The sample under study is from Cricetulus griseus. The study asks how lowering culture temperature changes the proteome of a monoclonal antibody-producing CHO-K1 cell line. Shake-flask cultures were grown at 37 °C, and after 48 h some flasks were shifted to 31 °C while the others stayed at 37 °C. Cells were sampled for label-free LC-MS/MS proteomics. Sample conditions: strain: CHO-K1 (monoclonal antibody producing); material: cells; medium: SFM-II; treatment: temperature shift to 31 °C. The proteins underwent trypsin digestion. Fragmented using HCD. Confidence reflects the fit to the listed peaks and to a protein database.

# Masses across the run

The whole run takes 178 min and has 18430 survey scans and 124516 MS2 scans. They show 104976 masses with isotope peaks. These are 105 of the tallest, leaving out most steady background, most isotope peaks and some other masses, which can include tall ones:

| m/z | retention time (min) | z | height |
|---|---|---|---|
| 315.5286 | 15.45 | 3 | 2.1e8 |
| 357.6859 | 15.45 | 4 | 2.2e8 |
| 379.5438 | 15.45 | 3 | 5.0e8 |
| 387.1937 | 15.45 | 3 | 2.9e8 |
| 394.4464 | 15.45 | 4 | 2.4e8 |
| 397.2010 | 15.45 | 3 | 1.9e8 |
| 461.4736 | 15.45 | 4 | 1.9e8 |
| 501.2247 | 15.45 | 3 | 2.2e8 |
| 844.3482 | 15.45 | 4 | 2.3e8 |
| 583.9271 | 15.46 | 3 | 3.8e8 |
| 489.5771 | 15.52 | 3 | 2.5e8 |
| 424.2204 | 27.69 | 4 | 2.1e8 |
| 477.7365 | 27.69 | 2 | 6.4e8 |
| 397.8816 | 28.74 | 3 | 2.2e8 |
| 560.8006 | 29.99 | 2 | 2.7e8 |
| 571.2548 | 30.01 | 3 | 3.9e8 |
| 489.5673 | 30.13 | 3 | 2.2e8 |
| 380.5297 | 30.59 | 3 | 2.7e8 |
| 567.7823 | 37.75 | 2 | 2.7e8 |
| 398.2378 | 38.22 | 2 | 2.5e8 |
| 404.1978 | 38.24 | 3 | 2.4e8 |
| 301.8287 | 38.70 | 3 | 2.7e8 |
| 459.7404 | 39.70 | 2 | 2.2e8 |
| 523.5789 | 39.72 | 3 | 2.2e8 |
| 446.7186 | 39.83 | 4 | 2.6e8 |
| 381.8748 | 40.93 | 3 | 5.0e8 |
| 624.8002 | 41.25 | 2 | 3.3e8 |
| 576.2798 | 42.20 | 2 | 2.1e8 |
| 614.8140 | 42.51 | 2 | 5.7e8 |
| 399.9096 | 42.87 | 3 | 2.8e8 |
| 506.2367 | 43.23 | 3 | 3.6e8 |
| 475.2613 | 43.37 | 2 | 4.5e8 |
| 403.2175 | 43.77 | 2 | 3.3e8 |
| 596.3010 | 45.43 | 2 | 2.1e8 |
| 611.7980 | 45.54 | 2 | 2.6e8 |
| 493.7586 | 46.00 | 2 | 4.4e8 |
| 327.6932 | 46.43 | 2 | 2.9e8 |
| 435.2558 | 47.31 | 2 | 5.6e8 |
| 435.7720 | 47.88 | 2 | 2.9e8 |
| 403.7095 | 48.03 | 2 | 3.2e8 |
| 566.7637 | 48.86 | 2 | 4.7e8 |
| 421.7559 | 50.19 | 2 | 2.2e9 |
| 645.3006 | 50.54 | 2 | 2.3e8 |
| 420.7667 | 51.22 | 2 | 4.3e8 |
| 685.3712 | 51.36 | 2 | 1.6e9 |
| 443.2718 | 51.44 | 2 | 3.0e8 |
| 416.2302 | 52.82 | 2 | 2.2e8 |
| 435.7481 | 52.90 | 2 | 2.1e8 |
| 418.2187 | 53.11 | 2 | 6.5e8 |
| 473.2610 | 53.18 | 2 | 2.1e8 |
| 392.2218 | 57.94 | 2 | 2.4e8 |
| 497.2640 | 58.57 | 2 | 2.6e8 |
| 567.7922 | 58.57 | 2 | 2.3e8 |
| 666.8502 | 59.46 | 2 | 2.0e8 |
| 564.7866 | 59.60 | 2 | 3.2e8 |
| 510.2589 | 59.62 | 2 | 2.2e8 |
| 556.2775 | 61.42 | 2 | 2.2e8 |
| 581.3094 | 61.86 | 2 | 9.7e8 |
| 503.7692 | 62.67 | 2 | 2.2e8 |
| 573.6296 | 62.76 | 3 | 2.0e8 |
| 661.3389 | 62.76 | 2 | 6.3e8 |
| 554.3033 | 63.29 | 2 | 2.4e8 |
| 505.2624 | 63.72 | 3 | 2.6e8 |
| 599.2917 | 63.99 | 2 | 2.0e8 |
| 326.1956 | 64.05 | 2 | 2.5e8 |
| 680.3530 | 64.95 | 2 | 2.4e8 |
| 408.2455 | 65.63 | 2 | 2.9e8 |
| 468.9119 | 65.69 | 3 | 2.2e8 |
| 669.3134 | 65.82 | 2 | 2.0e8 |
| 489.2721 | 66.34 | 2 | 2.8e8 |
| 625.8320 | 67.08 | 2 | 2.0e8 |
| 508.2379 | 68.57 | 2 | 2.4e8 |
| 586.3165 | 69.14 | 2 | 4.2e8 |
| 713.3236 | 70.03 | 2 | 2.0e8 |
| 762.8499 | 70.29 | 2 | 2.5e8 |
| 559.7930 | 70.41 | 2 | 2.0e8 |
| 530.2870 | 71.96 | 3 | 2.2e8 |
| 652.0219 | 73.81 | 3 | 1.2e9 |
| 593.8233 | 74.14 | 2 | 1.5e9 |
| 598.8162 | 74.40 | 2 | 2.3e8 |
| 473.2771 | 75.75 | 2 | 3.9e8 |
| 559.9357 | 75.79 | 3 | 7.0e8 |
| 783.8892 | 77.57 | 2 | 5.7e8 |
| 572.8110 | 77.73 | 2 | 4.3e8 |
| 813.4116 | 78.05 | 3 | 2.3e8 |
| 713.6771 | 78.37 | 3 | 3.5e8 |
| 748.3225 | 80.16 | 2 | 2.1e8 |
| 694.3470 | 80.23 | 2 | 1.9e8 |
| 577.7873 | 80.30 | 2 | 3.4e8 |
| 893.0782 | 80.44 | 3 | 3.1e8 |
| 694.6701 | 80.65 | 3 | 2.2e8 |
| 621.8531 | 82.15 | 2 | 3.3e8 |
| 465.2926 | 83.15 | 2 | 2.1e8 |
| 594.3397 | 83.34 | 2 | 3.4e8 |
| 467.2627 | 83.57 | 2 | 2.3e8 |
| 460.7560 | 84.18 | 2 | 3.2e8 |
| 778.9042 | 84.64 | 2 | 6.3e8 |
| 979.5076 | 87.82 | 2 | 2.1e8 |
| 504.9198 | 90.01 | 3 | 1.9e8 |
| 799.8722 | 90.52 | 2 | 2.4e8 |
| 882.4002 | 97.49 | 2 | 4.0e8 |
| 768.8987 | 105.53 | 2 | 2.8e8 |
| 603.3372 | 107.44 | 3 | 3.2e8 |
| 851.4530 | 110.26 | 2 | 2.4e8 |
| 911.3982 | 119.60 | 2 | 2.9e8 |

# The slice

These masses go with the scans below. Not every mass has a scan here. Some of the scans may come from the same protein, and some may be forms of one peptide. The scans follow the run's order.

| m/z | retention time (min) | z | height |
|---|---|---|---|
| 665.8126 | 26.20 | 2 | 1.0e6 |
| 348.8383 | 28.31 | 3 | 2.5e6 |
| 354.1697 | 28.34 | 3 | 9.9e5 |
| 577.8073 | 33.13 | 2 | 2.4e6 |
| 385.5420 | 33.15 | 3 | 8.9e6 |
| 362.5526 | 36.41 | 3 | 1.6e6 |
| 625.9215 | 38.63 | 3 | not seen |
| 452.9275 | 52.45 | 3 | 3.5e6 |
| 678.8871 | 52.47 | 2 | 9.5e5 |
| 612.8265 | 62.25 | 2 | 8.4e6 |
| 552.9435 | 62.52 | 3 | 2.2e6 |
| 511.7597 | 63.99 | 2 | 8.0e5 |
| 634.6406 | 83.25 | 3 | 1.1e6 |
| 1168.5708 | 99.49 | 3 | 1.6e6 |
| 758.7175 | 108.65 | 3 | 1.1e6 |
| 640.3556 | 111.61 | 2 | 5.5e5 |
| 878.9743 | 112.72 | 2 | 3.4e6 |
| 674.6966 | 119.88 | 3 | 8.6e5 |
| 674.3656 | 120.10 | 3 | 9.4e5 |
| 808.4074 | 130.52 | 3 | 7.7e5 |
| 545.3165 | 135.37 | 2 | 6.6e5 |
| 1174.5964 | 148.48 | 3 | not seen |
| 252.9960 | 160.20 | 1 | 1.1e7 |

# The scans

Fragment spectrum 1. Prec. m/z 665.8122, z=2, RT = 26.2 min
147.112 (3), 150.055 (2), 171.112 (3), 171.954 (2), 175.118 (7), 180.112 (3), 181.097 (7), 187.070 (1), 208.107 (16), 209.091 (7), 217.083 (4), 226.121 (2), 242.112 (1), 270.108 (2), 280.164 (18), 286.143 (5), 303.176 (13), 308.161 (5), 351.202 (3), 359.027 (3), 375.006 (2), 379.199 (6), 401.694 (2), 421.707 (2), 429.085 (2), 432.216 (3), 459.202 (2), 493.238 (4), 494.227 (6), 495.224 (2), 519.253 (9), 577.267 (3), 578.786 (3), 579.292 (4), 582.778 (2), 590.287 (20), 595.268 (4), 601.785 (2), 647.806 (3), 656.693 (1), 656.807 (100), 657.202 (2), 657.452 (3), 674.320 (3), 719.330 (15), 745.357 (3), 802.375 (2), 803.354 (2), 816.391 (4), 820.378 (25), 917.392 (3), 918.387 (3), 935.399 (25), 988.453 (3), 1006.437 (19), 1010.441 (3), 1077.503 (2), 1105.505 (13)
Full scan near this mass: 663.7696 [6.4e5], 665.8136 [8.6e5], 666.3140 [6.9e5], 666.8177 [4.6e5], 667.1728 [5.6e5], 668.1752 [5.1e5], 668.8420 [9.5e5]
Match: QPVADTEASEQR - high
Peak assignments: 175.118 y1 +R; 303.176 y2 +Q; 432.216 y3 +E; 519.253 y4 +S; 590.287 y5 +A; 719.330 y6 +E; 820.378 y7 +T; 935.399 y8 +D; 1006.437 y9 +A; 1105.505 y10 +V; 601.785 y11²⁺ +P; 226.121 b2 +QP; 802.375 y7-H2O; 803.354 y7-NH3; 917.392 y8-H2O; 918.387 y8-NH3; 459.202 y8-H2O²⁺; 208.107 b2-H2O; 209.091 b2-NH3; 308.161 b3-NH3; 379.199 b4-NH3; 493.238 b5-H2O; 494.227 b5-NH3; 595.268 b6-NH3; 1010.441 b10-H2O; 656.807 precursor-H2O²⁺; 171.112 int VA; 187.070 int AD; 217.083 int DT

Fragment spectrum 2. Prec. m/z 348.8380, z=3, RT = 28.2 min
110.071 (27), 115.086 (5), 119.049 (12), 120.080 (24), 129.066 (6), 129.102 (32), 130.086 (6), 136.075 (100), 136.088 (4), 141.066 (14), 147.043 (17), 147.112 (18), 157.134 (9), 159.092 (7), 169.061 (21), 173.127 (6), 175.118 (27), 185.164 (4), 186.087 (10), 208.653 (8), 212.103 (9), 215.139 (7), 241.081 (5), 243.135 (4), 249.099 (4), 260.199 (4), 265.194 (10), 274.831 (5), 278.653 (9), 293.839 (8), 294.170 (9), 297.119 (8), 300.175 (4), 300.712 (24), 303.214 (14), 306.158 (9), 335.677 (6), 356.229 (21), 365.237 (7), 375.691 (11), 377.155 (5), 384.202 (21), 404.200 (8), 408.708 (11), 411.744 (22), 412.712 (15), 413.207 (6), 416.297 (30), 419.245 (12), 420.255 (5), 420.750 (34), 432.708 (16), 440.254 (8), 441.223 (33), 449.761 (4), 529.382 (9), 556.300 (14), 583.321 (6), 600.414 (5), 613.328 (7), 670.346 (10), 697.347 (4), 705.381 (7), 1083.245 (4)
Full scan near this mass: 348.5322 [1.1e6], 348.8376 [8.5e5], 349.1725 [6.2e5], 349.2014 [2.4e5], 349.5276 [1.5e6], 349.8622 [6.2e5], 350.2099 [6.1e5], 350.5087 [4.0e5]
Match: YGGPNHIMR - high
Peak assignments: 175.118 y1 +R; 306.158 y2 +M; 419.245 y3 +I; 556.300 y4 +H; 278.653 y4²⁺; 670.346 y5 +N; 335.677 y5²⁺; 384.202 y6²⁺ +P; 412.712 y7²⁺ +G; 441.223 y8²⁺ +G; 375.691 y6-NH3²⁺; 404.200 y7-NH3²⁺; 432.708 y8-NH3²⁺; 212.103 int GGP; 110.071 immonium H; 136.075 immonium Y

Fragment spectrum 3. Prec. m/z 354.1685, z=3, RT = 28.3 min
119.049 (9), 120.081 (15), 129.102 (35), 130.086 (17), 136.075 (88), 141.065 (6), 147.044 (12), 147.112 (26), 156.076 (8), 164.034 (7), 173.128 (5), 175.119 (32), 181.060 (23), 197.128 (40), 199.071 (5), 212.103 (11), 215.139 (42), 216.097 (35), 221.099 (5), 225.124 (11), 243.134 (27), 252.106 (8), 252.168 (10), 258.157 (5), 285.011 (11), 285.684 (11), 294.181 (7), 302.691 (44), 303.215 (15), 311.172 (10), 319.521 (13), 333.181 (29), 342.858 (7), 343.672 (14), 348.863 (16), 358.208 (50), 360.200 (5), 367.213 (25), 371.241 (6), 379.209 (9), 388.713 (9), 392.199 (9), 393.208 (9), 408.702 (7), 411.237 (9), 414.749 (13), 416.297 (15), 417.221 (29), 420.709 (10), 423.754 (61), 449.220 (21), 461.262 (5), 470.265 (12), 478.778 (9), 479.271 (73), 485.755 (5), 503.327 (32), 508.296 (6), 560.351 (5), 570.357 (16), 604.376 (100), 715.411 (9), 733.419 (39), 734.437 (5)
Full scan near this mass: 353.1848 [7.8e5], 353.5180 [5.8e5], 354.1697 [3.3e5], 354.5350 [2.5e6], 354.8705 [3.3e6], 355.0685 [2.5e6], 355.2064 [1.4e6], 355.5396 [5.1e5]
Compared with scan 2, this peptide measures about 15.99 Da heavier. The peaks in common include that scan's y1. Shifted by that mass, divided by the ion's charge: scan 2's y5²⁺ to 343.672, y6²⁺ to 392.199, y7²⁺ to 420.709, y8²⁺ to 449.220.
Match: YGGPNHIM[+15.9949]R - fairly high
Peak assignments: 175.119 y1 +R; 343.672 y5²⁺; 392.199 y6²⁺ +P; 420.709 y7²⁺ +G; 449.220 y8²⁺ +G; 258.157 y2-CH4SO; 371.241 y3-CH4SO; 508.296 y4-CH4SO; 360.200 y6-CH4SO²⁺; 388.713 y7-CH4SO²⁺; 417.221 y8-CH4SO²⁺; 136.075 immonium Y
Looks chimeric with: SQLETSLKR (3+), giving 216.097 b2; 416.297 y3; 503.327 y4; 604.376 y5; 733.419 y6

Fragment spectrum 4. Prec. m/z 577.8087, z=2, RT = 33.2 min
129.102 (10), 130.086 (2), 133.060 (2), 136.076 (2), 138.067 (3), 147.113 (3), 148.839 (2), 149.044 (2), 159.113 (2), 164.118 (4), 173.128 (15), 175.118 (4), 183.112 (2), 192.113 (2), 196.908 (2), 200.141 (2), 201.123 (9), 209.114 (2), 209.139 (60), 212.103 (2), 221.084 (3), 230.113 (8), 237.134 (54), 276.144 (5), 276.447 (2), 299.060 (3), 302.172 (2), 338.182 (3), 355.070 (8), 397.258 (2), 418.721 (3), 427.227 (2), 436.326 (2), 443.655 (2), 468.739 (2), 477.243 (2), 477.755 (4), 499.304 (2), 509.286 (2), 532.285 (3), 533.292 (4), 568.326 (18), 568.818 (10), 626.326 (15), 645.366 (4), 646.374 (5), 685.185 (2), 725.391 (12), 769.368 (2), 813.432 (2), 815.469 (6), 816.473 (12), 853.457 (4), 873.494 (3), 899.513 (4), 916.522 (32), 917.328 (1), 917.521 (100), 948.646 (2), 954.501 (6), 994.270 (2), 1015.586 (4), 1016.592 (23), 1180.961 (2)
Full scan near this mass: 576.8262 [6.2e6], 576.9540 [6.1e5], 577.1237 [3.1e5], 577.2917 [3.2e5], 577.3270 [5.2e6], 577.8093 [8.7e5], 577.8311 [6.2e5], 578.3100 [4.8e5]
Match: SLTQVGGDHIK - high
Peak assignments: 147.113 y1 +K; 397.258 y3 +HI; 626.326 y6 +GGD; 725.391 y7 +V; 853.457 y8 +Q; 427.227 y8²⁺; 954.501 y9 +T; 477.755 y9²⁺; 201.123 b2 +SL; 302.172 b3 +T; 129.102 y1-H2O; 130.086 y1-NH3; 418.721 y8-NH3²⁺; 468.739 y9-H2O²⁺; 183.112 b2-H2O; 173.128 a2; 568.818 precursor-H2O²⁺
Looks chimeric with: HVTGIITQGAR (2+), giving 175.118 y1; 237.134 b2; 338.182 b3; 532.285 y5; 645.366 y6; 815.469 y8; 916.522 y9; 1015.586 y10

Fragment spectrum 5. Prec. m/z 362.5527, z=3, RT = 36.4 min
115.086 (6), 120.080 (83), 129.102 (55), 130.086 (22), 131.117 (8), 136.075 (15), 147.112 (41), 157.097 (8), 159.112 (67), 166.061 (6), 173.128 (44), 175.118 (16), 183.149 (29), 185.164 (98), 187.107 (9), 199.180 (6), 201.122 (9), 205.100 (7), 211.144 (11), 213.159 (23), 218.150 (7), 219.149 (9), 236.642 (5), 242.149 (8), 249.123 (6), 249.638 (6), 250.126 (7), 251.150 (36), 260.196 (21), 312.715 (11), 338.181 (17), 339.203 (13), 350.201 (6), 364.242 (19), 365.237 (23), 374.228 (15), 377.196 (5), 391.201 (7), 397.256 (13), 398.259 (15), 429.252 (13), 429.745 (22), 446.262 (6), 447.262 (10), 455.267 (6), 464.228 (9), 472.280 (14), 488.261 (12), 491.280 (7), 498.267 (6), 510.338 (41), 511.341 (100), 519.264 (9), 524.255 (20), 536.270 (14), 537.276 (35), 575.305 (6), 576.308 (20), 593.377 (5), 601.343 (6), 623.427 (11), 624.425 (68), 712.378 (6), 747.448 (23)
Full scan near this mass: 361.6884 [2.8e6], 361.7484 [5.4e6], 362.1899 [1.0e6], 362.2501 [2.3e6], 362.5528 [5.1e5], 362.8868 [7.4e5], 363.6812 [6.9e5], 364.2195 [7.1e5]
Match: PLQPGPHVIK - high
Peak assignments: 147.112 y1 +K; 260.196 y2 +I; 593.377 y5 +PHV; 747.448 y7 +PG; 374.228 y7²⁺; 211.144 b2 +PL; 339.203 b3 +Q; 129.102 y1-H2O; 130.086 y1-NH3; 429.745 y8-NH3²⁺; 183.149 a2

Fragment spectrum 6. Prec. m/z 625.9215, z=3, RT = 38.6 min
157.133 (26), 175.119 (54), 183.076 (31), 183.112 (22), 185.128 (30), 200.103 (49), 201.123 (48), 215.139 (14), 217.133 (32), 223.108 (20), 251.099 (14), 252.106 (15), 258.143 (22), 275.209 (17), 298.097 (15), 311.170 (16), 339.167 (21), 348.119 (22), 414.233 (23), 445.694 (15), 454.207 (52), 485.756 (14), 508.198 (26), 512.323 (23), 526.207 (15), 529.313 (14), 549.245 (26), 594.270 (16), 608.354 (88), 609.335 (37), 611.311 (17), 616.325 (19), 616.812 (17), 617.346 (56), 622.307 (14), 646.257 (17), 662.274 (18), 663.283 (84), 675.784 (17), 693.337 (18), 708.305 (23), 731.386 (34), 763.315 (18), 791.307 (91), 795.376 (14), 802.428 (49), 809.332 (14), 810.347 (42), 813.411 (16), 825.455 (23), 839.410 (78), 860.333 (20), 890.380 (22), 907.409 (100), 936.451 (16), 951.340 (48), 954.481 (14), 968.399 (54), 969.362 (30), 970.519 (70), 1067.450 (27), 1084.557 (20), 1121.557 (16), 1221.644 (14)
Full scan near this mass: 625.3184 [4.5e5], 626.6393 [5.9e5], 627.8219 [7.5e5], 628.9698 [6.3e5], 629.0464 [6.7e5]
Match: EVC[+57.0215]HPGEC[+57.0215]PFNC[+57.0215]NQK - fairly high
Peak assignments: 549.245 y4; 663.283 y5 +N; 810.347 y6 +F; 907.409 y7 +P; 454.207 y7²⁺; 1067.450 y8 +C[+57.0215]; 675.784 y11²⁺ +PGE; 526.207 b4; 809.332 b7 +PGE; 969.362 b8 +C[+57.0215]; 258.143 y2-NH3; 646.257 y5-NH3; 890.380 y7-NH3; 445.694 y7-NH3²⁺; 508.198 b4-H2O; 662.274 b6-H2O; 791.307 b7-H2O; 951.340 b8-H2O; 201.123 a2

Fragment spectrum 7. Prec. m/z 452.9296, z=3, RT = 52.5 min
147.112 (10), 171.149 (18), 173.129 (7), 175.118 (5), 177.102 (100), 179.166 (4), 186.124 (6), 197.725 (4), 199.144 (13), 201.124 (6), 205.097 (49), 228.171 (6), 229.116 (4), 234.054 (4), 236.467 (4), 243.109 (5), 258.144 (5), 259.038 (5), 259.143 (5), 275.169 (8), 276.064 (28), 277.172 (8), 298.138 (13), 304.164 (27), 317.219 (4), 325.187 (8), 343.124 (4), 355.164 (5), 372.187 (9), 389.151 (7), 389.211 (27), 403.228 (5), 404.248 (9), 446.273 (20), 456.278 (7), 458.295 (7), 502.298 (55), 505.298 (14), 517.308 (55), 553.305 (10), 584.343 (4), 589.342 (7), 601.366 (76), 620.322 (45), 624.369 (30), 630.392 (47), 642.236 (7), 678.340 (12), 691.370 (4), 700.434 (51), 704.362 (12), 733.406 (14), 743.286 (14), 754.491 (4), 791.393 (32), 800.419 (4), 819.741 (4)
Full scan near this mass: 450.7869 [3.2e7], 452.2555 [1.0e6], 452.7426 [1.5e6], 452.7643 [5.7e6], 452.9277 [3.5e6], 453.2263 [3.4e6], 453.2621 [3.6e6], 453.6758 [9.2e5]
Match: VKVEPAIDTSGIK - high
Peak assignments: 147.112 y1 +K; 317.219 y3 +GI; 404.248 y4 +S; 505.298 y5 +T; 620.322 y6 +D; 733.406 y7 +I; 228.171 b2 +VK; 456.278 b4 +VE; 277.172 b5²⁺ +P; 624.369 b6 +A
Looks chimeric with: GFVVINQK (2+), giving 205.097 b2; 275.169 y2; 304.164 b3; 389.211 y3; 502.298 y4; 601.366 y5; 700.434 y6

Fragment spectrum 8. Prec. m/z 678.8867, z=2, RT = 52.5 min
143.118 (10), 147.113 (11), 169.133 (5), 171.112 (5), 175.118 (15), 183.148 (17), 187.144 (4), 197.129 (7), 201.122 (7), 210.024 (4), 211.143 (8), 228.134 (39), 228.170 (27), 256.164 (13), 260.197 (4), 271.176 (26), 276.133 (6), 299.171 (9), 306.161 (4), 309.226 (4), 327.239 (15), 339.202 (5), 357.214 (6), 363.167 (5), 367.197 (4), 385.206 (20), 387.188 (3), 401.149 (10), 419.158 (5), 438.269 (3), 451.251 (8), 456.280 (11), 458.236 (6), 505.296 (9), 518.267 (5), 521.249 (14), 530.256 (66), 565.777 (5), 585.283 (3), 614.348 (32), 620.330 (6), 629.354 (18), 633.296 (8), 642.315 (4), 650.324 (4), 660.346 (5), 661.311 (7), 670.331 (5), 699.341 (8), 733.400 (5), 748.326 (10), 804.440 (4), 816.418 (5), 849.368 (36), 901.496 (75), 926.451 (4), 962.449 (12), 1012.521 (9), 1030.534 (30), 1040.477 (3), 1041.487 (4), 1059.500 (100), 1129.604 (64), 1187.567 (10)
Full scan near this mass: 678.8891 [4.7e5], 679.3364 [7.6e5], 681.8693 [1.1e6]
Same neutral mass as scan 7, at another charge and at about the same time. Shared peaks include that scan's b2, b4, y1, y5, y6 and y7.
Match: VKVEPAIDTSGIK - high
Peak assignments: 147.113 y1 +K; 260.197 y2 +I; 505.296 y5 +TSG; 620.330 y6 +D; 733.400 y7 +I; 804.440 y8 +A; 901.496 y9 +P; 451.251 y9²⁺; 1030.534 y10 +E; 1129.604 y11 +V; 629.354 y12²⁺ +K; 228.170 b2 +VK; 327.239 b3 +V; 456.280 b4 +E; 1012.521 y10-H2O; 211.143 b2-NH3; 309.226 b3-H2O; 438.269 b4-H2O; 339.202 int KVE-H2O; 357.214 int KVE; 585.283 int PAIDTS
Looks chimeric with: GLGAPLTDDQQSR (2+), giving 171.112 b2; 175.118 y1; 228.134 b3; 299.171 b4; 518.267 y4; 633.296 y5; 849.368 y7; 962.449 y8; 1059.500 y9; 1187.567 y11

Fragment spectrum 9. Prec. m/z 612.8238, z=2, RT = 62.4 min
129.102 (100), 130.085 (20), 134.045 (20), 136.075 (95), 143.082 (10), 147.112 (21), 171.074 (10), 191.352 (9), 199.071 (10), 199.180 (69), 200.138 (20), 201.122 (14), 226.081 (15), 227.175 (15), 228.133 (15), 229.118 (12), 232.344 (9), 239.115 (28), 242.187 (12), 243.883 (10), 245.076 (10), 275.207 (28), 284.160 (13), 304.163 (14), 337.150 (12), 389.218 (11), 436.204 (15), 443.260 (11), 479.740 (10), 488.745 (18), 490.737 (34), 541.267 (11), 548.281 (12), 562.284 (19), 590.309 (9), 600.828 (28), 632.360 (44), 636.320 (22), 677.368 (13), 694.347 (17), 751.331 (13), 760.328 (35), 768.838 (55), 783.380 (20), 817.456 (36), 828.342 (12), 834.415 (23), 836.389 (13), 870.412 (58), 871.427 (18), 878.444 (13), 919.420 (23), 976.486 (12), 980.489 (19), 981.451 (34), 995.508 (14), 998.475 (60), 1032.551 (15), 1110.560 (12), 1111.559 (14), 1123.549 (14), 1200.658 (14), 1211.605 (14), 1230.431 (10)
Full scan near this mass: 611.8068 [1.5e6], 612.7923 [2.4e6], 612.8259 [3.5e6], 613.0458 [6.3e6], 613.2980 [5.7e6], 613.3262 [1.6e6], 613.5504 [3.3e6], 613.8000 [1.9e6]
Match: ILQSFTVDSSK - high
Peak assignments: 147.112 y1 +K; 436.204 y4 +DSS; 636.320 y6 +TV; 783.380 y7 +F; 870.412 y8 +S; 998.475 y9 +Q; 1111.559 y10 +L; 227.175 b2 +IL; 129.102 y1-H2O; 130.085 y1-NH3; 981.451 y9-NH3; 490.737 y9-H2O²⁺; 199.180 a2

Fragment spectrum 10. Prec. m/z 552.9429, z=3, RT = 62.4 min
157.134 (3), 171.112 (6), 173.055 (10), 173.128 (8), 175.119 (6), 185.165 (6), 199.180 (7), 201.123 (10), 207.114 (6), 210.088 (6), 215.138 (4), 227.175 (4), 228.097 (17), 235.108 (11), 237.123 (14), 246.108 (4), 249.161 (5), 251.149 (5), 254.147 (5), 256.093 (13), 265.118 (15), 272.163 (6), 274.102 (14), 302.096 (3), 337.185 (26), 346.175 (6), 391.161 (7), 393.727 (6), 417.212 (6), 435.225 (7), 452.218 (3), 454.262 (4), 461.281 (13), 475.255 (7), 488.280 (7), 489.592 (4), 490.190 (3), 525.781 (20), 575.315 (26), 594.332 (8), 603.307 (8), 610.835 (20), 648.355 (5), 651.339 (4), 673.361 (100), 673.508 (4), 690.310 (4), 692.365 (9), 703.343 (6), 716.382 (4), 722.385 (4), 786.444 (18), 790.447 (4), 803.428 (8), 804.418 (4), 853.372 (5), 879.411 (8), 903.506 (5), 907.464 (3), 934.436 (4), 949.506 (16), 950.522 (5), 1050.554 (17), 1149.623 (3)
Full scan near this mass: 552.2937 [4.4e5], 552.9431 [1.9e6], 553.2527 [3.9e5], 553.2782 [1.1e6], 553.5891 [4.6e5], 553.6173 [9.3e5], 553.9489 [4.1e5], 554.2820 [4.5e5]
Match: DGTYAVTYIPDKTGR - high
Peak assignments: 175.119 y1 +R; 461.281 y4 +KTG; 673.361 y6 +PD; 337.185 y6²⁺; 786.444 y7 +I; 393.727 y7²⁺; 949.506 y8 +Y; 475.255 y8²⁺; 1050.554 y9 +T; 525.781 y9²⁺; 1149.623 y10 +V; 575.315 y10²⁺; 610.835 y11²⁺ +A; 692.365 y12²⁺ +Y; 173.055 b2 +DG; 274.102 b3 +T; 256.093 b3-H2O; 490.190 b5-H2O; 690.310 b7-H2O; 853.372 b8-H2O; 246.108 a3; 171.112 int AV; 173.128 int VT-CO; 201.123 int VT; 207.114 int YA-CO; 235.108 int YA; 237.123 int TY-CO; 265.118 int TY; 435.225 int TYAV; 454.262 int IPDK

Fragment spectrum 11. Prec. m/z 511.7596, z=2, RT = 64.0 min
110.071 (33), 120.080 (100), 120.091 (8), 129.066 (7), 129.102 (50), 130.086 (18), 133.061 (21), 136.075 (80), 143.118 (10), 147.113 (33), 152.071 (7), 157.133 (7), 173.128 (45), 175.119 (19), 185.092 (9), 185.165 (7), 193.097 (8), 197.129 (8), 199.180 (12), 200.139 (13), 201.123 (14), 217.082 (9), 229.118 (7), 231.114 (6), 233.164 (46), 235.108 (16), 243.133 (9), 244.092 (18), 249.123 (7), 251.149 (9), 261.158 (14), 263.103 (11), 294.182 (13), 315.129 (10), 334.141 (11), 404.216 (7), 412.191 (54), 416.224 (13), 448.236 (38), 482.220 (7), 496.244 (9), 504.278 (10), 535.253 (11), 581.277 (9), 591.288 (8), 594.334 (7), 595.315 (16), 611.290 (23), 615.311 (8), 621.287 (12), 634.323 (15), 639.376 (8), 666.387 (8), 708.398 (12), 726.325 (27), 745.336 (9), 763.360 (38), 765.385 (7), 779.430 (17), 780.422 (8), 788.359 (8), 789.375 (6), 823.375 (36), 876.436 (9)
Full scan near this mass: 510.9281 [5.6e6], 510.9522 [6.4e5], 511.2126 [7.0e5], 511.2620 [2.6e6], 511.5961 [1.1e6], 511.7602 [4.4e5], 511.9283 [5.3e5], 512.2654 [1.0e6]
Match: DQALVSDFK - high
Peak assignments: 147.113 y1 +K; 294.182 y2 +F; 496.244 y4 +SD; 595.315 y5 +V; 708.398 y6 +L; 779.430 y7 +A; 244.092 b2 +DQ; 315.129 b3 +A; 129.102 y1-H2O; 130.086 y1-NH3; 120.080 immonium F

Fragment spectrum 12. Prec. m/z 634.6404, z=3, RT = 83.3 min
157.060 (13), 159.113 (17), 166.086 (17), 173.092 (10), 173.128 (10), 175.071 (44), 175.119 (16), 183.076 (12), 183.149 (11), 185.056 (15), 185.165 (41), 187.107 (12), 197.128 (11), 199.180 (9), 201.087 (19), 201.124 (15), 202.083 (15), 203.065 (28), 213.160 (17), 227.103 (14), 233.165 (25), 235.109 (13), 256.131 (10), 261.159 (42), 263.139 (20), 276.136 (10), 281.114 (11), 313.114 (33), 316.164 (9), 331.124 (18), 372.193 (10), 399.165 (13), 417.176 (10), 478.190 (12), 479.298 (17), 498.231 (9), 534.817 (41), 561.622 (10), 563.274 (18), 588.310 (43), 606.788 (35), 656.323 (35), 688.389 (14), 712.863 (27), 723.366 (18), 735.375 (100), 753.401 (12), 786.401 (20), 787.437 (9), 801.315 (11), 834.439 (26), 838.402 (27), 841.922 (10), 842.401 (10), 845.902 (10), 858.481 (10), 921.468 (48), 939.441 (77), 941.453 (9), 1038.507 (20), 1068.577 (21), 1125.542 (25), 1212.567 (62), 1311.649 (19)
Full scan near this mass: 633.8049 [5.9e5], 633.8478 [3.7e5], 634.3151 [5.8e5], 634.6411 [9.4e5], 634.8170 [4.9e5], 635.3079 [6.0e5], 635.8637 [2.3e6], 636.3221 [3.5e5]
Match: DSQFLVSSVTDEDFGKK - high
Peak assignments: 479.298 y4; 723.366 y6 +ED; 838.402 y7 +D; 939.441 y8 +T; 1038.507 y9 +V; 1125.542 y10 +S; 563.274 y10²⁺; 1212.567 y11 +S; 606.788 y11²⁺; 1311.649 y12 +V; 656.323 y12²⁺; 712.863 y13²⁺ +L; 786.401 y14²⁺ +F; 203.065 b2 +DS; 331.124 b3 +Q; 478.190 b4 +F; 841.922 y15-NH3²⁺; 185.056 b2-H2O; 313.114 b3-H2O; 175.071 a2; 159.113 int VS-CO; 173.128 int VT-CO; 185.165 int LV-CO; 187.107 int VS; 201.124 int VT; 213.160 int LV; 233.165 int FL-CO; 261.159 int FL; 276.136 int QF

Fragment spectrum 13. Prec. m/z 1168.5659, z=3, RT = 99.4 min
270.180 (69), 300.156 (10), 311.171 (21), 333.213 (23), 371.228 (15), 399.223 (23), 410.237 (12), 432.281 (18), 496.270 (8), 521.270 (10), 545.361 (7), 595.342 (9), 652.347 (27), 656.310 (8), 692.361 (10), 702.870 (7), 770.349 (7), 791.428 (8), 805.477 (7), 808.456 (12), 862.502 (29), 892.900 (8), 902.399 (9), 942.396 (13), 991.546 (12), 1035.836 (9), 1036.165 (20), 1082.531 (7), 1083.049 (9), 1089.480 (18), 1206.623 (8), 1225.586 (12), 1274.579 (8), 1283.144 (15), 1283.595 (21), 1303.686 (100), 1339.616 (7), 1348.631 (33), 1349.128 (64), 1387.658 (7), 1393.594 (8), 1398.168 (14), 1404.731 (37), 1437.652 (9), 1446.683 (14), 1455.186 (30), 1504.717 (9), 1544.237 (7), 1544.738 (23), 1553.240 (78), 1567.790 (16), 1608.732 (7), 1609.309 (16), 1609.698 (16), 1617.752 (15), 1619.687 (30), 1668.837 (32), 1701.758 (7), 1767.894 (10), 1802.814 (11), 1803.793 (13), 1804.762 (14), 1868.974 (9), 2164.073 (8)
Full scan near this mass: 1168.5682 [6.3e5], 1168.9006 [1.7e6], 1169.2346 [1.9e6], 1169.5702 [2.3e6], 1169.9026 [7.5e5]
Match: GLVEPVNVMDNGDGTHTVTYTPSQEGPYIVSVK - high
Peak assignments: 333.213 y3 +SVK; 432.281 y4 +V; 545.361 y5 +I; 805.477 y7 +PY; 862.502 y8 +G; 991.546 y9 +E; 1206.623 y11 +SQ; 1303.686 y12 +P; 652.347 y12²⁺; 1404.731 y13 +T; 702.870 y13²⁺; 1567.790 y14 +Y; 1668.837 y15 +T; 1767.894 y16 +V; 1868.974 y17 +T; 2164.073 y20 +GTH; 1082.531 y20²⁺; 1348.631 y25²⁺; 1398.168 y26²⁺ +V; 1455.186 y27²⁺ +N; 1504.717 y28²⁺ +V; 1553.240 y29²⁺ +P; 1617.752 y30²⁺ +E; 270.180 b3 +GLV; 399.223 b4 +E; 496.270 b5 +P; 595.342 b6 +V; 808.456 b8 +NV; 1225.586 b12; 1274.579 y24-NH3²⁺; 1339.616 y25-H2O²⁺; 1446.683 y27-NH3²⁺; 1544.237 y29-H2O²⁺; 1544.738 y29-NH3²⁺; 1608.732 y30-H2O²⁺; 692.361 b7-NH3; 791.428 b8-NH3; 371.228 a4; 311.171 int PVN; 410.237 int PVNV; 656.310 int PVNVMD; 1349.128 y25²⁺ 13C

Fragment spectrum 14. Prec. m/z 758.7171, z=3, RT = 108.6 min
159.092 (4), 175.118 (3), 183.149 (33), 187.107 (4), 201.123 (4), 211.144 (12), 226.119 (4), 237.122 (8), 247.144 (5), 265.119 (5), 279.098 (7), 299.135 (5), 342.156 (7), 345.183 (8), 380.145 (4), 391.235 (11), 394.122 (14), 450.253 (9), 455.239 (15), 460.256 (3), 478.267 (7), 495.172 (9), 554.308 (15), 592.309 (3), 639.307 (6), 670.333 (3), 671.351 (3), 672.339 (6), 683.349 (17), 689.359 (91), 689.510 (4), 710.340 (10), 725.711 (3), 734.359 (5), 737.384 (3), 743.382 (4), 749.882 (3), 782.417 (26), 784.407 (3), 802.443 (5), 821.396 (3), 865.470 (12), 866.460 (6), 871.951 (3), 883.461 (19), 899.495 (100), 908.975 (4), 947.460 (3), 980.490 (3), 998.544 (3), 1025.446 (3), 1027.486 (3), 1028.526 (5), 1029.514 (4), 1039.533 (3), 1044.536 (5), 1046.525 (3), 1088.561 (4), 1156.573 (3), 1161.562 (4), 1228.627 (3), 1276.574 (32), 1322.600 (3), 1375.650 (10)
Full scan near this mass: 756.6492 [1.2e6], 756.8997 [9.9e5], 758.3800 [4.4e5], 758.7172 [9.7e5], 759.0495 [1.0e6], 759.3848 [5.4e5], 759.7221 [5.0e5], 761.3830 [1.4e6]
Match: GFHLVEVTYDDVPIPNSPFK - high
Peak assignments: 391.235 y3 +PFK; 478.267 y4 +S; 592.309 y5 +N; 689.359 y6 +P; 345.183 y6²⁺; 802.443 y7 +I; 899.495 y8 +P; 450.253 y8²⁺; 1228.627 y11 +DDV; 342.156 b3 +GFH; 455.239 b4 +L; 554.308 b5 +V; 683.349 b6 +E; 782.417 b7 +V; 883.461 b8 +T; 1046.525 b9 +Y; 1161.562 b10 +D; 1276.574 b11 +D; 1375.650 b12 +V; 460.256 y4-H2O; 671.351 y6-H2O; 672.339 y6-NH3; 1028.526 b9-H2O; 183.149 int PI-CO; 201.123 int VT; 211.144 int PI; 237.122 int TY-CO; 265.119 int TY; 279.098 int YD; 299.135 int PNS; 380.145 int TYD; 394.122 int YDD; 495.172 int TYDD

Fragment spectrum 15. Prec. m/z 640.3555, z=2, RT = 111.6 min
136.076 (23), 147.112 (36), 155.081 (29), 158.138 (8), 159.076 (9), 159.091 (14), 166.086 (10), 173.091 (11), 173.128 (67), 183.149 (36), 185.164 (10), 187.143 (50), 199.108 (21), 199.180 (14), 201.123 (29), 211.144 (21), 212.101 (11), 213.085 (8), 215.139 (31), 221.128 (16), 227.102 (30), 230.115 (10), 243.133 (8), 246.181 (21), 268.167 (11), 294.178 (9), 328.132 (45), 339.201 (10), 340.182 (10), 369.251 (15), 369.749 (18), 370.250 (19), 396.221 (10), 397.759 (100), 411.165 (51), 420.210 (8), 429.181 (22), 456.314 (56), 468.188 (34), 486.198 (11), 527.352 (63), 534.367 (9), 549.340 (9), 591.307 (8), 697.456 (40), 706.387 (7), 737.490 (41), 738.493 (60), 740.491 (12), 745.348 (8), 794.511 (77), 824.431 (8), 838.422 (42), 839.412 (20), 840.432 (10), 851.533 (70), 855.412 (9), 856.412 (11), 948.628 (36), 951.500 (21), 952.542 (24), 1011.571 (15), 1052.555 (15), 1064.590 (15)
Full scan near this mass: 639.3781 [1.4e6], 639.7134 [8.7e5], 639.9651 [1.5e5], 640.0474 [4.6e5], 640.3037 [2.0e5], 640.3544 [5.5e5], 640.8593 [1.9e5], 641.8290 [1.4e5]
Match: C[+39.9949]LATGPGIAPIVK - medium
Peak assignments: 147.112 y1 +K; 246.181 y2 +V; 456.314 y4 +PI; 527.352 y5 +A; 697.456 y7 +GI; 794.511 y8 +P; 397.759 y8²⁺; 851.533 y9 +G; 328.132 b3 +C[+39.9949]LA; 429.181 b4 +T; 486.198 b5 +G; 411.165 b4-H2O; 468.188 b5-H2O; 212.101 int GPG; 230.115 int ATG; 268.167 int PGI; 339.201 int PGIA; 549.340 int PGIAPI

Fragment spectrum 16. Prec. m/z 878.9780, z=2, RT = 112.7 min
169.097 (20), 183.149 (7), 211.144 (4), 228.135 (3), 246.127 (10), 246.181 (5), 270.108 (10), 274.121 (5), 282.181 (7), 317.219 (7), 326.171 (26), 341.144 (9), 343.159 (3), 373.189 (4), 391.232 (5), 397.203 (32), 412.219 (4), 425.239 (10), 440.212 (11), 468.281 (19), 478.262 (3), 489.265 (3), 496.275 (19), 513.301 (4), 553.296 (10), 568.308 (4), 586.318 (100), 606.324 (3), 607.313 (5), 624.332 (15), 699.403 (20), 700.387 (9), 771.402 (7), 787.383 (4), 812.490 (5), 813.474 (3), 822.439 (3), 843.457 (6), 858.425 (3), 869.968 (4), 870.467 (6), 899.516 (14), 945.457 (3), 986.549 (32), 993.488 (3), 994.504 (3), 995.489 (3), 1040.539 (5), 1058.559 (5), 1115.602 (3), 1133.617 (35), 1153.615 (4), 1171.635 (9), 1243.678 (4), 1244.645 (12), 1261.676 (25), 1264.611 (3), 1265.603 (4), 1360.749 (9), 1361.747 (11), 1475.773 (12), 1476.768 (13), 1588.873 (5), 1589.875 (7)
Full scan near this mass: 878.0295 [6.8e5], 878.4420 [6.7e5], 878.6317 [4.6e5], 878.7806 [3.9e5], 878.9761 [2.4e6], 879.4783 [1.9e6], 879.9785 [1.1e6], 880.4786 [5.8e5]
Match: APLDVQFSSLLPGDAVK - high
Peak assignments: 246.181 y2 +VK; 317.219 y3 +A; 489.265 y5 +GD; 586.318 y6 +P; 699.403 y7 +L; 812.490 y8 +L; 899.516 y9 +S; 986.549 y10 +S; 1133.617 y11 +F; 1261.676 y12 +Q; 1360.749 y13 +V; 1475.773 y14 +D; 843.457 y16²⁺ +PL; 169.097 b2 +AP; 282.181 b3 +L; 397.203 b4 +D; 496.275 b5 +V; 624.332 b6 +Q; 771.402 b7 +F; 858.425 b8 +S; 945.457 b9 +S; 1058.559 b10 +L; 1171.635 b11 +L; 568.308 y6-H2O; 1115.602 y11-H2O; 1243.678 y12-H2O; 1244.645 y12-NH3; 478.262 b5-H2O; 606.324 b6-H2O; 607.313 b6-NH3; 1040.539 b10-H2O; 1153.615 b11-H2O; 468.281 a5; 869.968 precursor-H2O²⁺; 870.467 precursor-NH3²⁺; 183.149 int PL-CO; 211.144 int PL; 228.135 int VQ; 270.108 int PGD; 326.171 int PLD; 341.144 int PGDA; 343.159 int DVQ; 425.239 int PLDV; 440.212 int PGDAV; 553.296 int PLDVQ; 1361.747 y13 13C; 1476.768 y14 13C

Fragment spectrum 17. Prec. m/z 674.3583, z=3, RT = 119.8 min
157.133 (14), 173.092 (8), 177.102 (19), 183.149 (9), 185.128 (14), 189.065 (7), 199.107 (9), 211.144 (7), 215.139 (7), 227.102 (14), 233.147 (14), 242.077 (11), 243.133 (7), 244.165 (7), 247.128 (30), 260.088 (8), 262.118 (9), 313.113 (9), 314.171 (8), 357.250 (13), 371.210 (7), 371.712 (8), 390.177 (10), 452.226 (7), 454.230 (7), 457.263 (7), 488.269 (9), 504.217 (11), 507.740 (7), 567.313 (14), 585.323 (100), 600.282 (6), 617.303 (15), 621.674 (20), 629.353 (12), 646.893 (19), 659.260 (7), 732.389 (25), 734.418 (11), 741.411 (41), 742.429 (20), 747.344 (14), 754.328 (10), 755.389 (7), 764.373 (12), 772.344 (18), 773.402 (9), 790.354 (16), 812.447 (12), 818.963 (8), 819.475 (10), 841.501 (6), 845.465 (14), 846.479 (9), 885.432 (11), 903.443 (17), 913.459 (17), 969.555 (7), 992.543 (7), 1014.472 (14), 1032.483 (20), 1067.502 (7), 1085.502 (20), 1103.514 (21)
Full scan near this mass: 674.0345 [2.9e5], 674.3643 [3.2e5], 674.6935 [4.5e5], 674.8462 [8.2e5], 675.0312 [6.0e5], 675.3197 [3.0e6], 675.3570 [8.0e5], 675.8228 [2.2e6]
Match: ASPESQEPLIQLVHAFVR - fairly high
Peak assignments: 629.353 y5; 841.501 y7 +LV; 969.555 y8 +Q; 646.893 y11²⁺ +PLI; 818.963 y14²⁺ +SQE; 621.674 y16³⁺ +PE

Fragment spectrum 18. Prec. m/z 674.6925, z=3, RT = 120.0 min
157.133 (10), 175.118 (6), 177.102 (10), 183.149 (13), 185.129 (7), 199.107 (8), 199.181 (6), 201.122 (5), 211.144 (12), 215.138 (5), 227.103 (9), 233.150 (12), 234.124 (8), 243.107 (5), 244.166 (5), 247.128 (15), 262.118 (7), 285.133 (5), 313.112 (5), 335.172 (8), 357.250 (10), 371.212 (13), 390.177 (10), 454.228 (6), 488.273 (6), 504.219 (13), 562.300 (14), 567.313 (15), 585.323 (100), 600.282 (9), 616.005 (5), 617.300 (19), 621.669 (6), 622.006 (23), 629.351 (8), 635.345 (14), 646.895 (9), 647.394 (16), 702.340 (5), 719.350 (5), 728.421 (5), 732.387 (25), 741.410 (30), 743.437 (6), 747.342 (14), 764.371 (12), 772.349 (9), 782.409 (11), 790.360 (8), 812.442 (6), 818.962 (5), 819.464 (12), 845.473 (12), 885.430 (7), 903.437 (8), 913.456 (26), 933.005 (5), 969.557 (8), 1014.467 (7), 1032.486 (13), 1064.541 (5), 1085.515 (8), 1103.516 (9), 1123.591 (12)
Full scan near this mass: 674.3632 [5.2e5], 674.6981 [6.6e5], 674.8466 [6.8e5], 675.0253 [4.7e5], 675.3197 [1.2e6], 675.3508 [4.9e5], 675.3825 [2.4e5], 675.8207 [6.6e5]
Match: ASPESQEPLIQLVHAFVR isolated at M+1 - low; alternatively ASPESQ[+0.9840]EPLIQLVHAFVR - very low
Peak assignments, assuming the first: 175.118 y1 +R; 629.351 y5; 728.421 y6 +V; 969.557 y8 +QL; 646.895 y11²⁺ +PLI; 818.962 y14²⁺ +SQE; 647.394 y11²⁺ 13C; 819.464 y14²⁺ 13C

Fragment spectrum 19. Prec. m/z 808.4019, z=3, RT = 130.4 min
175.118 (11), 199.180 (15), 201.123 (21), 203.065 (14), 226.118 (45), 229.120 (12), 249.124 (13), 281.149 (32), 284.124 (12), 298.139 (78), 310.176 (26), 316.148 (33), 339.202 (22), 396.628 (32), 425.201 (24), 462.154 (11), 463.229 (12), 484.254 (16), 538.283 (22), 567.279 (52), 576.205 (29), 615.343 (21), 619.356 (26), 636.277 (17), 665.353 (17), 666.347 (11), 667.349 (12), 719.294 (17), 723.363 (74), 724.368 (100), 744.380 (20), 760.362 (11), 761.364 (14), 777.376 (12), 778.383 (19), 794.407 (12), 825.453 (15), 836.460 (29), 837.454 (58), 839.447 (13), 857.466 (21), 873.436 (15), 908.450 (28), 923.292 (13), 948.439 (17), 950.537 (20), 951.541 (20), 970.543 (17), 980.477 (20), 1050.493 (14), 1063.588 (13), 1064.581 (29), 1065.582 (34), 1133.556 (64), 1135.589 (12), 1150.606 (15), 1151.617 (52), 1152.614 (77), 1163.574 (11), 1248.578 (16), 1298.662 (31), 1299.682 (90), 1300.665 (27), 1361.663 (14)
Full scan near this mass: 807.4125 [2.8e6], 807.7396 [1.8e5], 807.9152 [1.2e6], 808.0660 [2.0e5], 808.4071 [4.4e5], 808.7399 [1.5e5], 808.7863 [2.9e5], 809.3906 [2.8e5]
Match: ATEYPC[+57.0215]LLILDPQNEFETLR isolated at M+1 - fairly high
Peak assignments: 175.118 y1 +R; 665.353 y5; 794.407 y6 +E; 908.450 y7 +N; 1133.556 y9 +PQ; 567.279 y9²⁺; 1248.578 y10 +D; 1361.663 y11 +L; 948.439 b8; 777.376 y6-NH3; 284.124 b3-H2O; 778.383 y6-NH3 13C

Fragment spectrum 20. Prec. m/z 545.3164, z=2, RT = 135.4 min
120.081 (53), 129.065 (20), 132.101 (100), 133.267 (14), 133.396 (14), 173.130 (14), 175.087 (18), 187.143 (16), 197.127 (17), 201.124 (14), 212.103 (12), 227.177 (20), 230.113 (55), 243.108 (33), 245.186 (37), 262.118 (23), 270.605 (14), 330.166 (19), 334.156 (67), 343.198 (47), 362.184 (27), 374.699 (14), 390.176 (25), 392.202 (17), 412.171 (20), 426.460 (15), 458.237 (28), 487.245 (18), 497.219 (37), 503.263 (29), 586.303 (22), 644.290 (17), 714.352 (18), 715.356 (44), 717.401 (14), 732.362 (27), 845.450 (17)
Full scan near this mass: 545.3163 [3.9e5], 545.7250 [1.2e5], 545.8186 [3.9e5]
Match: GANFITQILL - high
Peak assignments: 132.101 y1 +L; 245.186 y2 +L; 129.065 b2 +GA; 243.108 b3 +N; 390.176 b4 +F; 503.263 b5 +I; 732.362 b7 +TQ; 845.450 b8 +I; 714.352 b7-H2O; 362.184 a4; 343.198 int ITQ; 120.081 immonium F

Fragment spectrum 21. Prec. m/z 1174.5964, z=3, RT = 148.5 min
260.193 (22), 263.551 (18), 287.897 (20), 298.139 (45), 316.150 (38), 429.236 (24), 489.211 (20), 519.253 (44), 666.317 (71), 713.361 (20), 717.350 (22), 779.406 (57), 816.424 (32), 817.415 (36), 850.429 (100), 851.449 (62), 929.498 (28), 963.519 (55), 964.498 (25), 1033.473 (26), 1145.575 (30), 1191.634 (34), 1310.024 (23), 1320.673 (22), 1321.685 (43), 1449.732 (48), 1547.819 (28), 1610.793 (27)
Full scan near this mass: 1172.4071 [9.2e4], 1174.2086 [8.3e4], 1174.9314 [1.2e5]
Match: VSEIPQYSQLVLNVC[+57.0215]ETLQEEVIALFDQTR - fairly high
Peak assignments: 519.253 y4; 666.317 y5 +F; 779.406 y6 +L; 850.429 y7 +A; 963.519 y8 +I; 1191.634 y10 +EV; 1320.673 y11 +E; 316.150 b3 +VSE; 429.236 b4 +I; 817.415 b7 +PQY; 1145.575 b10 +SQL; 298.139 b3-H2O; 717.350 int PQYSQL

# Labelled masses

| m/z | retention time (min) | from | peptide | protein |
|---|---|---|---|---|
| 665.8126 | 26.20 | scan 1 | QPVADTEASEQR | Nucleoporin NUP188 (A0A8C2MUP0) |
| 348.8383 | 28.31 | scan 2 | YGGPNHIMR | Flnb |
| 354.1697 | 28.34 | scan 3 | YGGPNHIM[+15.9949]R | Flnb |
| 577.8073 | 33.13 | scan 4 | SLTQVGGDHIK | Flnb |
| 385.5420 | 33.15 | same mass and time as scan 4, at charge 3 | SLTQVGGDHIK | Flnb |
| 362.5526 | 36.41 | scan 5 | PLQPGPHVIK | Flnb |
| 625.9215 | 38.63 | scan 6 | EVC[+57.0215]HPGEC[+57.0215]PFNC[+57.0215]NQK | Nfxl1 |
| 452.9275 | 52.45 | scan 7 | VKVEPAIDTSGIK | Flnb |
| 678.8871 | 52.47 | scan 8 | VKVEPAIDTSGIK | Flnb |
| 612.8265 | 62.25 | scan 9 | ILQSFTVDSSK | Flnb |
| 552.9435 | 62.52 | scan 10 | DGTYAVTYIPDKTGR | Flnb |
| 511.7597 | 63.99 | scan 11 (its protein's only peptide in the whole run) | DQALVSDFK | Mettl6 (rests on one peptide) |
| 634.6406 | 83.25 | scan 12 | DSQFLVSSVTDEDFGKK | Nfxl1 |
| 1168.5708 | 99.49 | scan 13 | GLVEPVNVMDNGDGTHTVTYTPSQEGPYIVSVK | Flnb |
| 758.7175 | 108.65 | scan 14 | GFHLVEVTYDDVPIPNSPFK | Flnb |
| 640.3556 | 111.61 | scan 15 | C[+39.9949]LATGPGIAPIVK (uncertain) | Flnb, if the peptide is right |
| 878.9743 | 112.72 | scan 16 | APLDVQFSSLLPGDAVK | Flnb |
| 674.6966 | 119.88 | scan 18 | ASPESQEPLIQLVHAFVR isolated at M+1 (only a guess) | Nucleoporin NUP188 (A0A8C2MUP0), if the peptide is right |
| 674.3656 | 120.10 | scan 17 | ASPESQEPLIQLVHAFVR | Nucleoporin NUP188 (A0A8C2MUP0) |
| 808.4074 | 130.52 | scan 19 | ATEYPC[+57.0215]LLILDPQNEFETLR isolated at M+1 | Tbc1d13 |
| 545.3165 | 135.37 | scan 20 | GANFITQILL | DPM1 |
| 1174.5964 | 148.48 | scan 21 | VSEIPQYSQLVLNVC[+57.0215]ETLQEEVIALFDQTR | Nucleoporin NUP188 (A0A8C2MUP0) |
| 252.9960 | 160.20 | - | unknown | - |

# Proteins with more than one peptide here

- Scans 1, 17 and 21: 3 peptides of Nucleoporin NUP188 (LOC100753702, A0A8C2MUP0). These scans cover residues 1286-1315, 1611-1622 and 1805-1822 of its 1826 residues. Scan 18 may belong here too.
- Scans 2, 3, 4, 5, 7, 8, 9, 10, 13, 14 and 16: 9 peptides of Filamin, beta (Flnb, G3HFM4). These scans cover residues 420-429, 878-894, 1220-1232, 1257-1267, 1300-1319, 1439-1449, 1464-1496, 1573-1587 and 2456-2464 of its 2602 residues. Scan 15 may belong here too.
- Scans 6 and 12: 2 peptides of NF-X1-type zinc finger protein NFXL1 isoform X1 (Nfxl1, A0A9J7F3X6). These scans cover residues 197-213 and 784-798 of its 914 residues.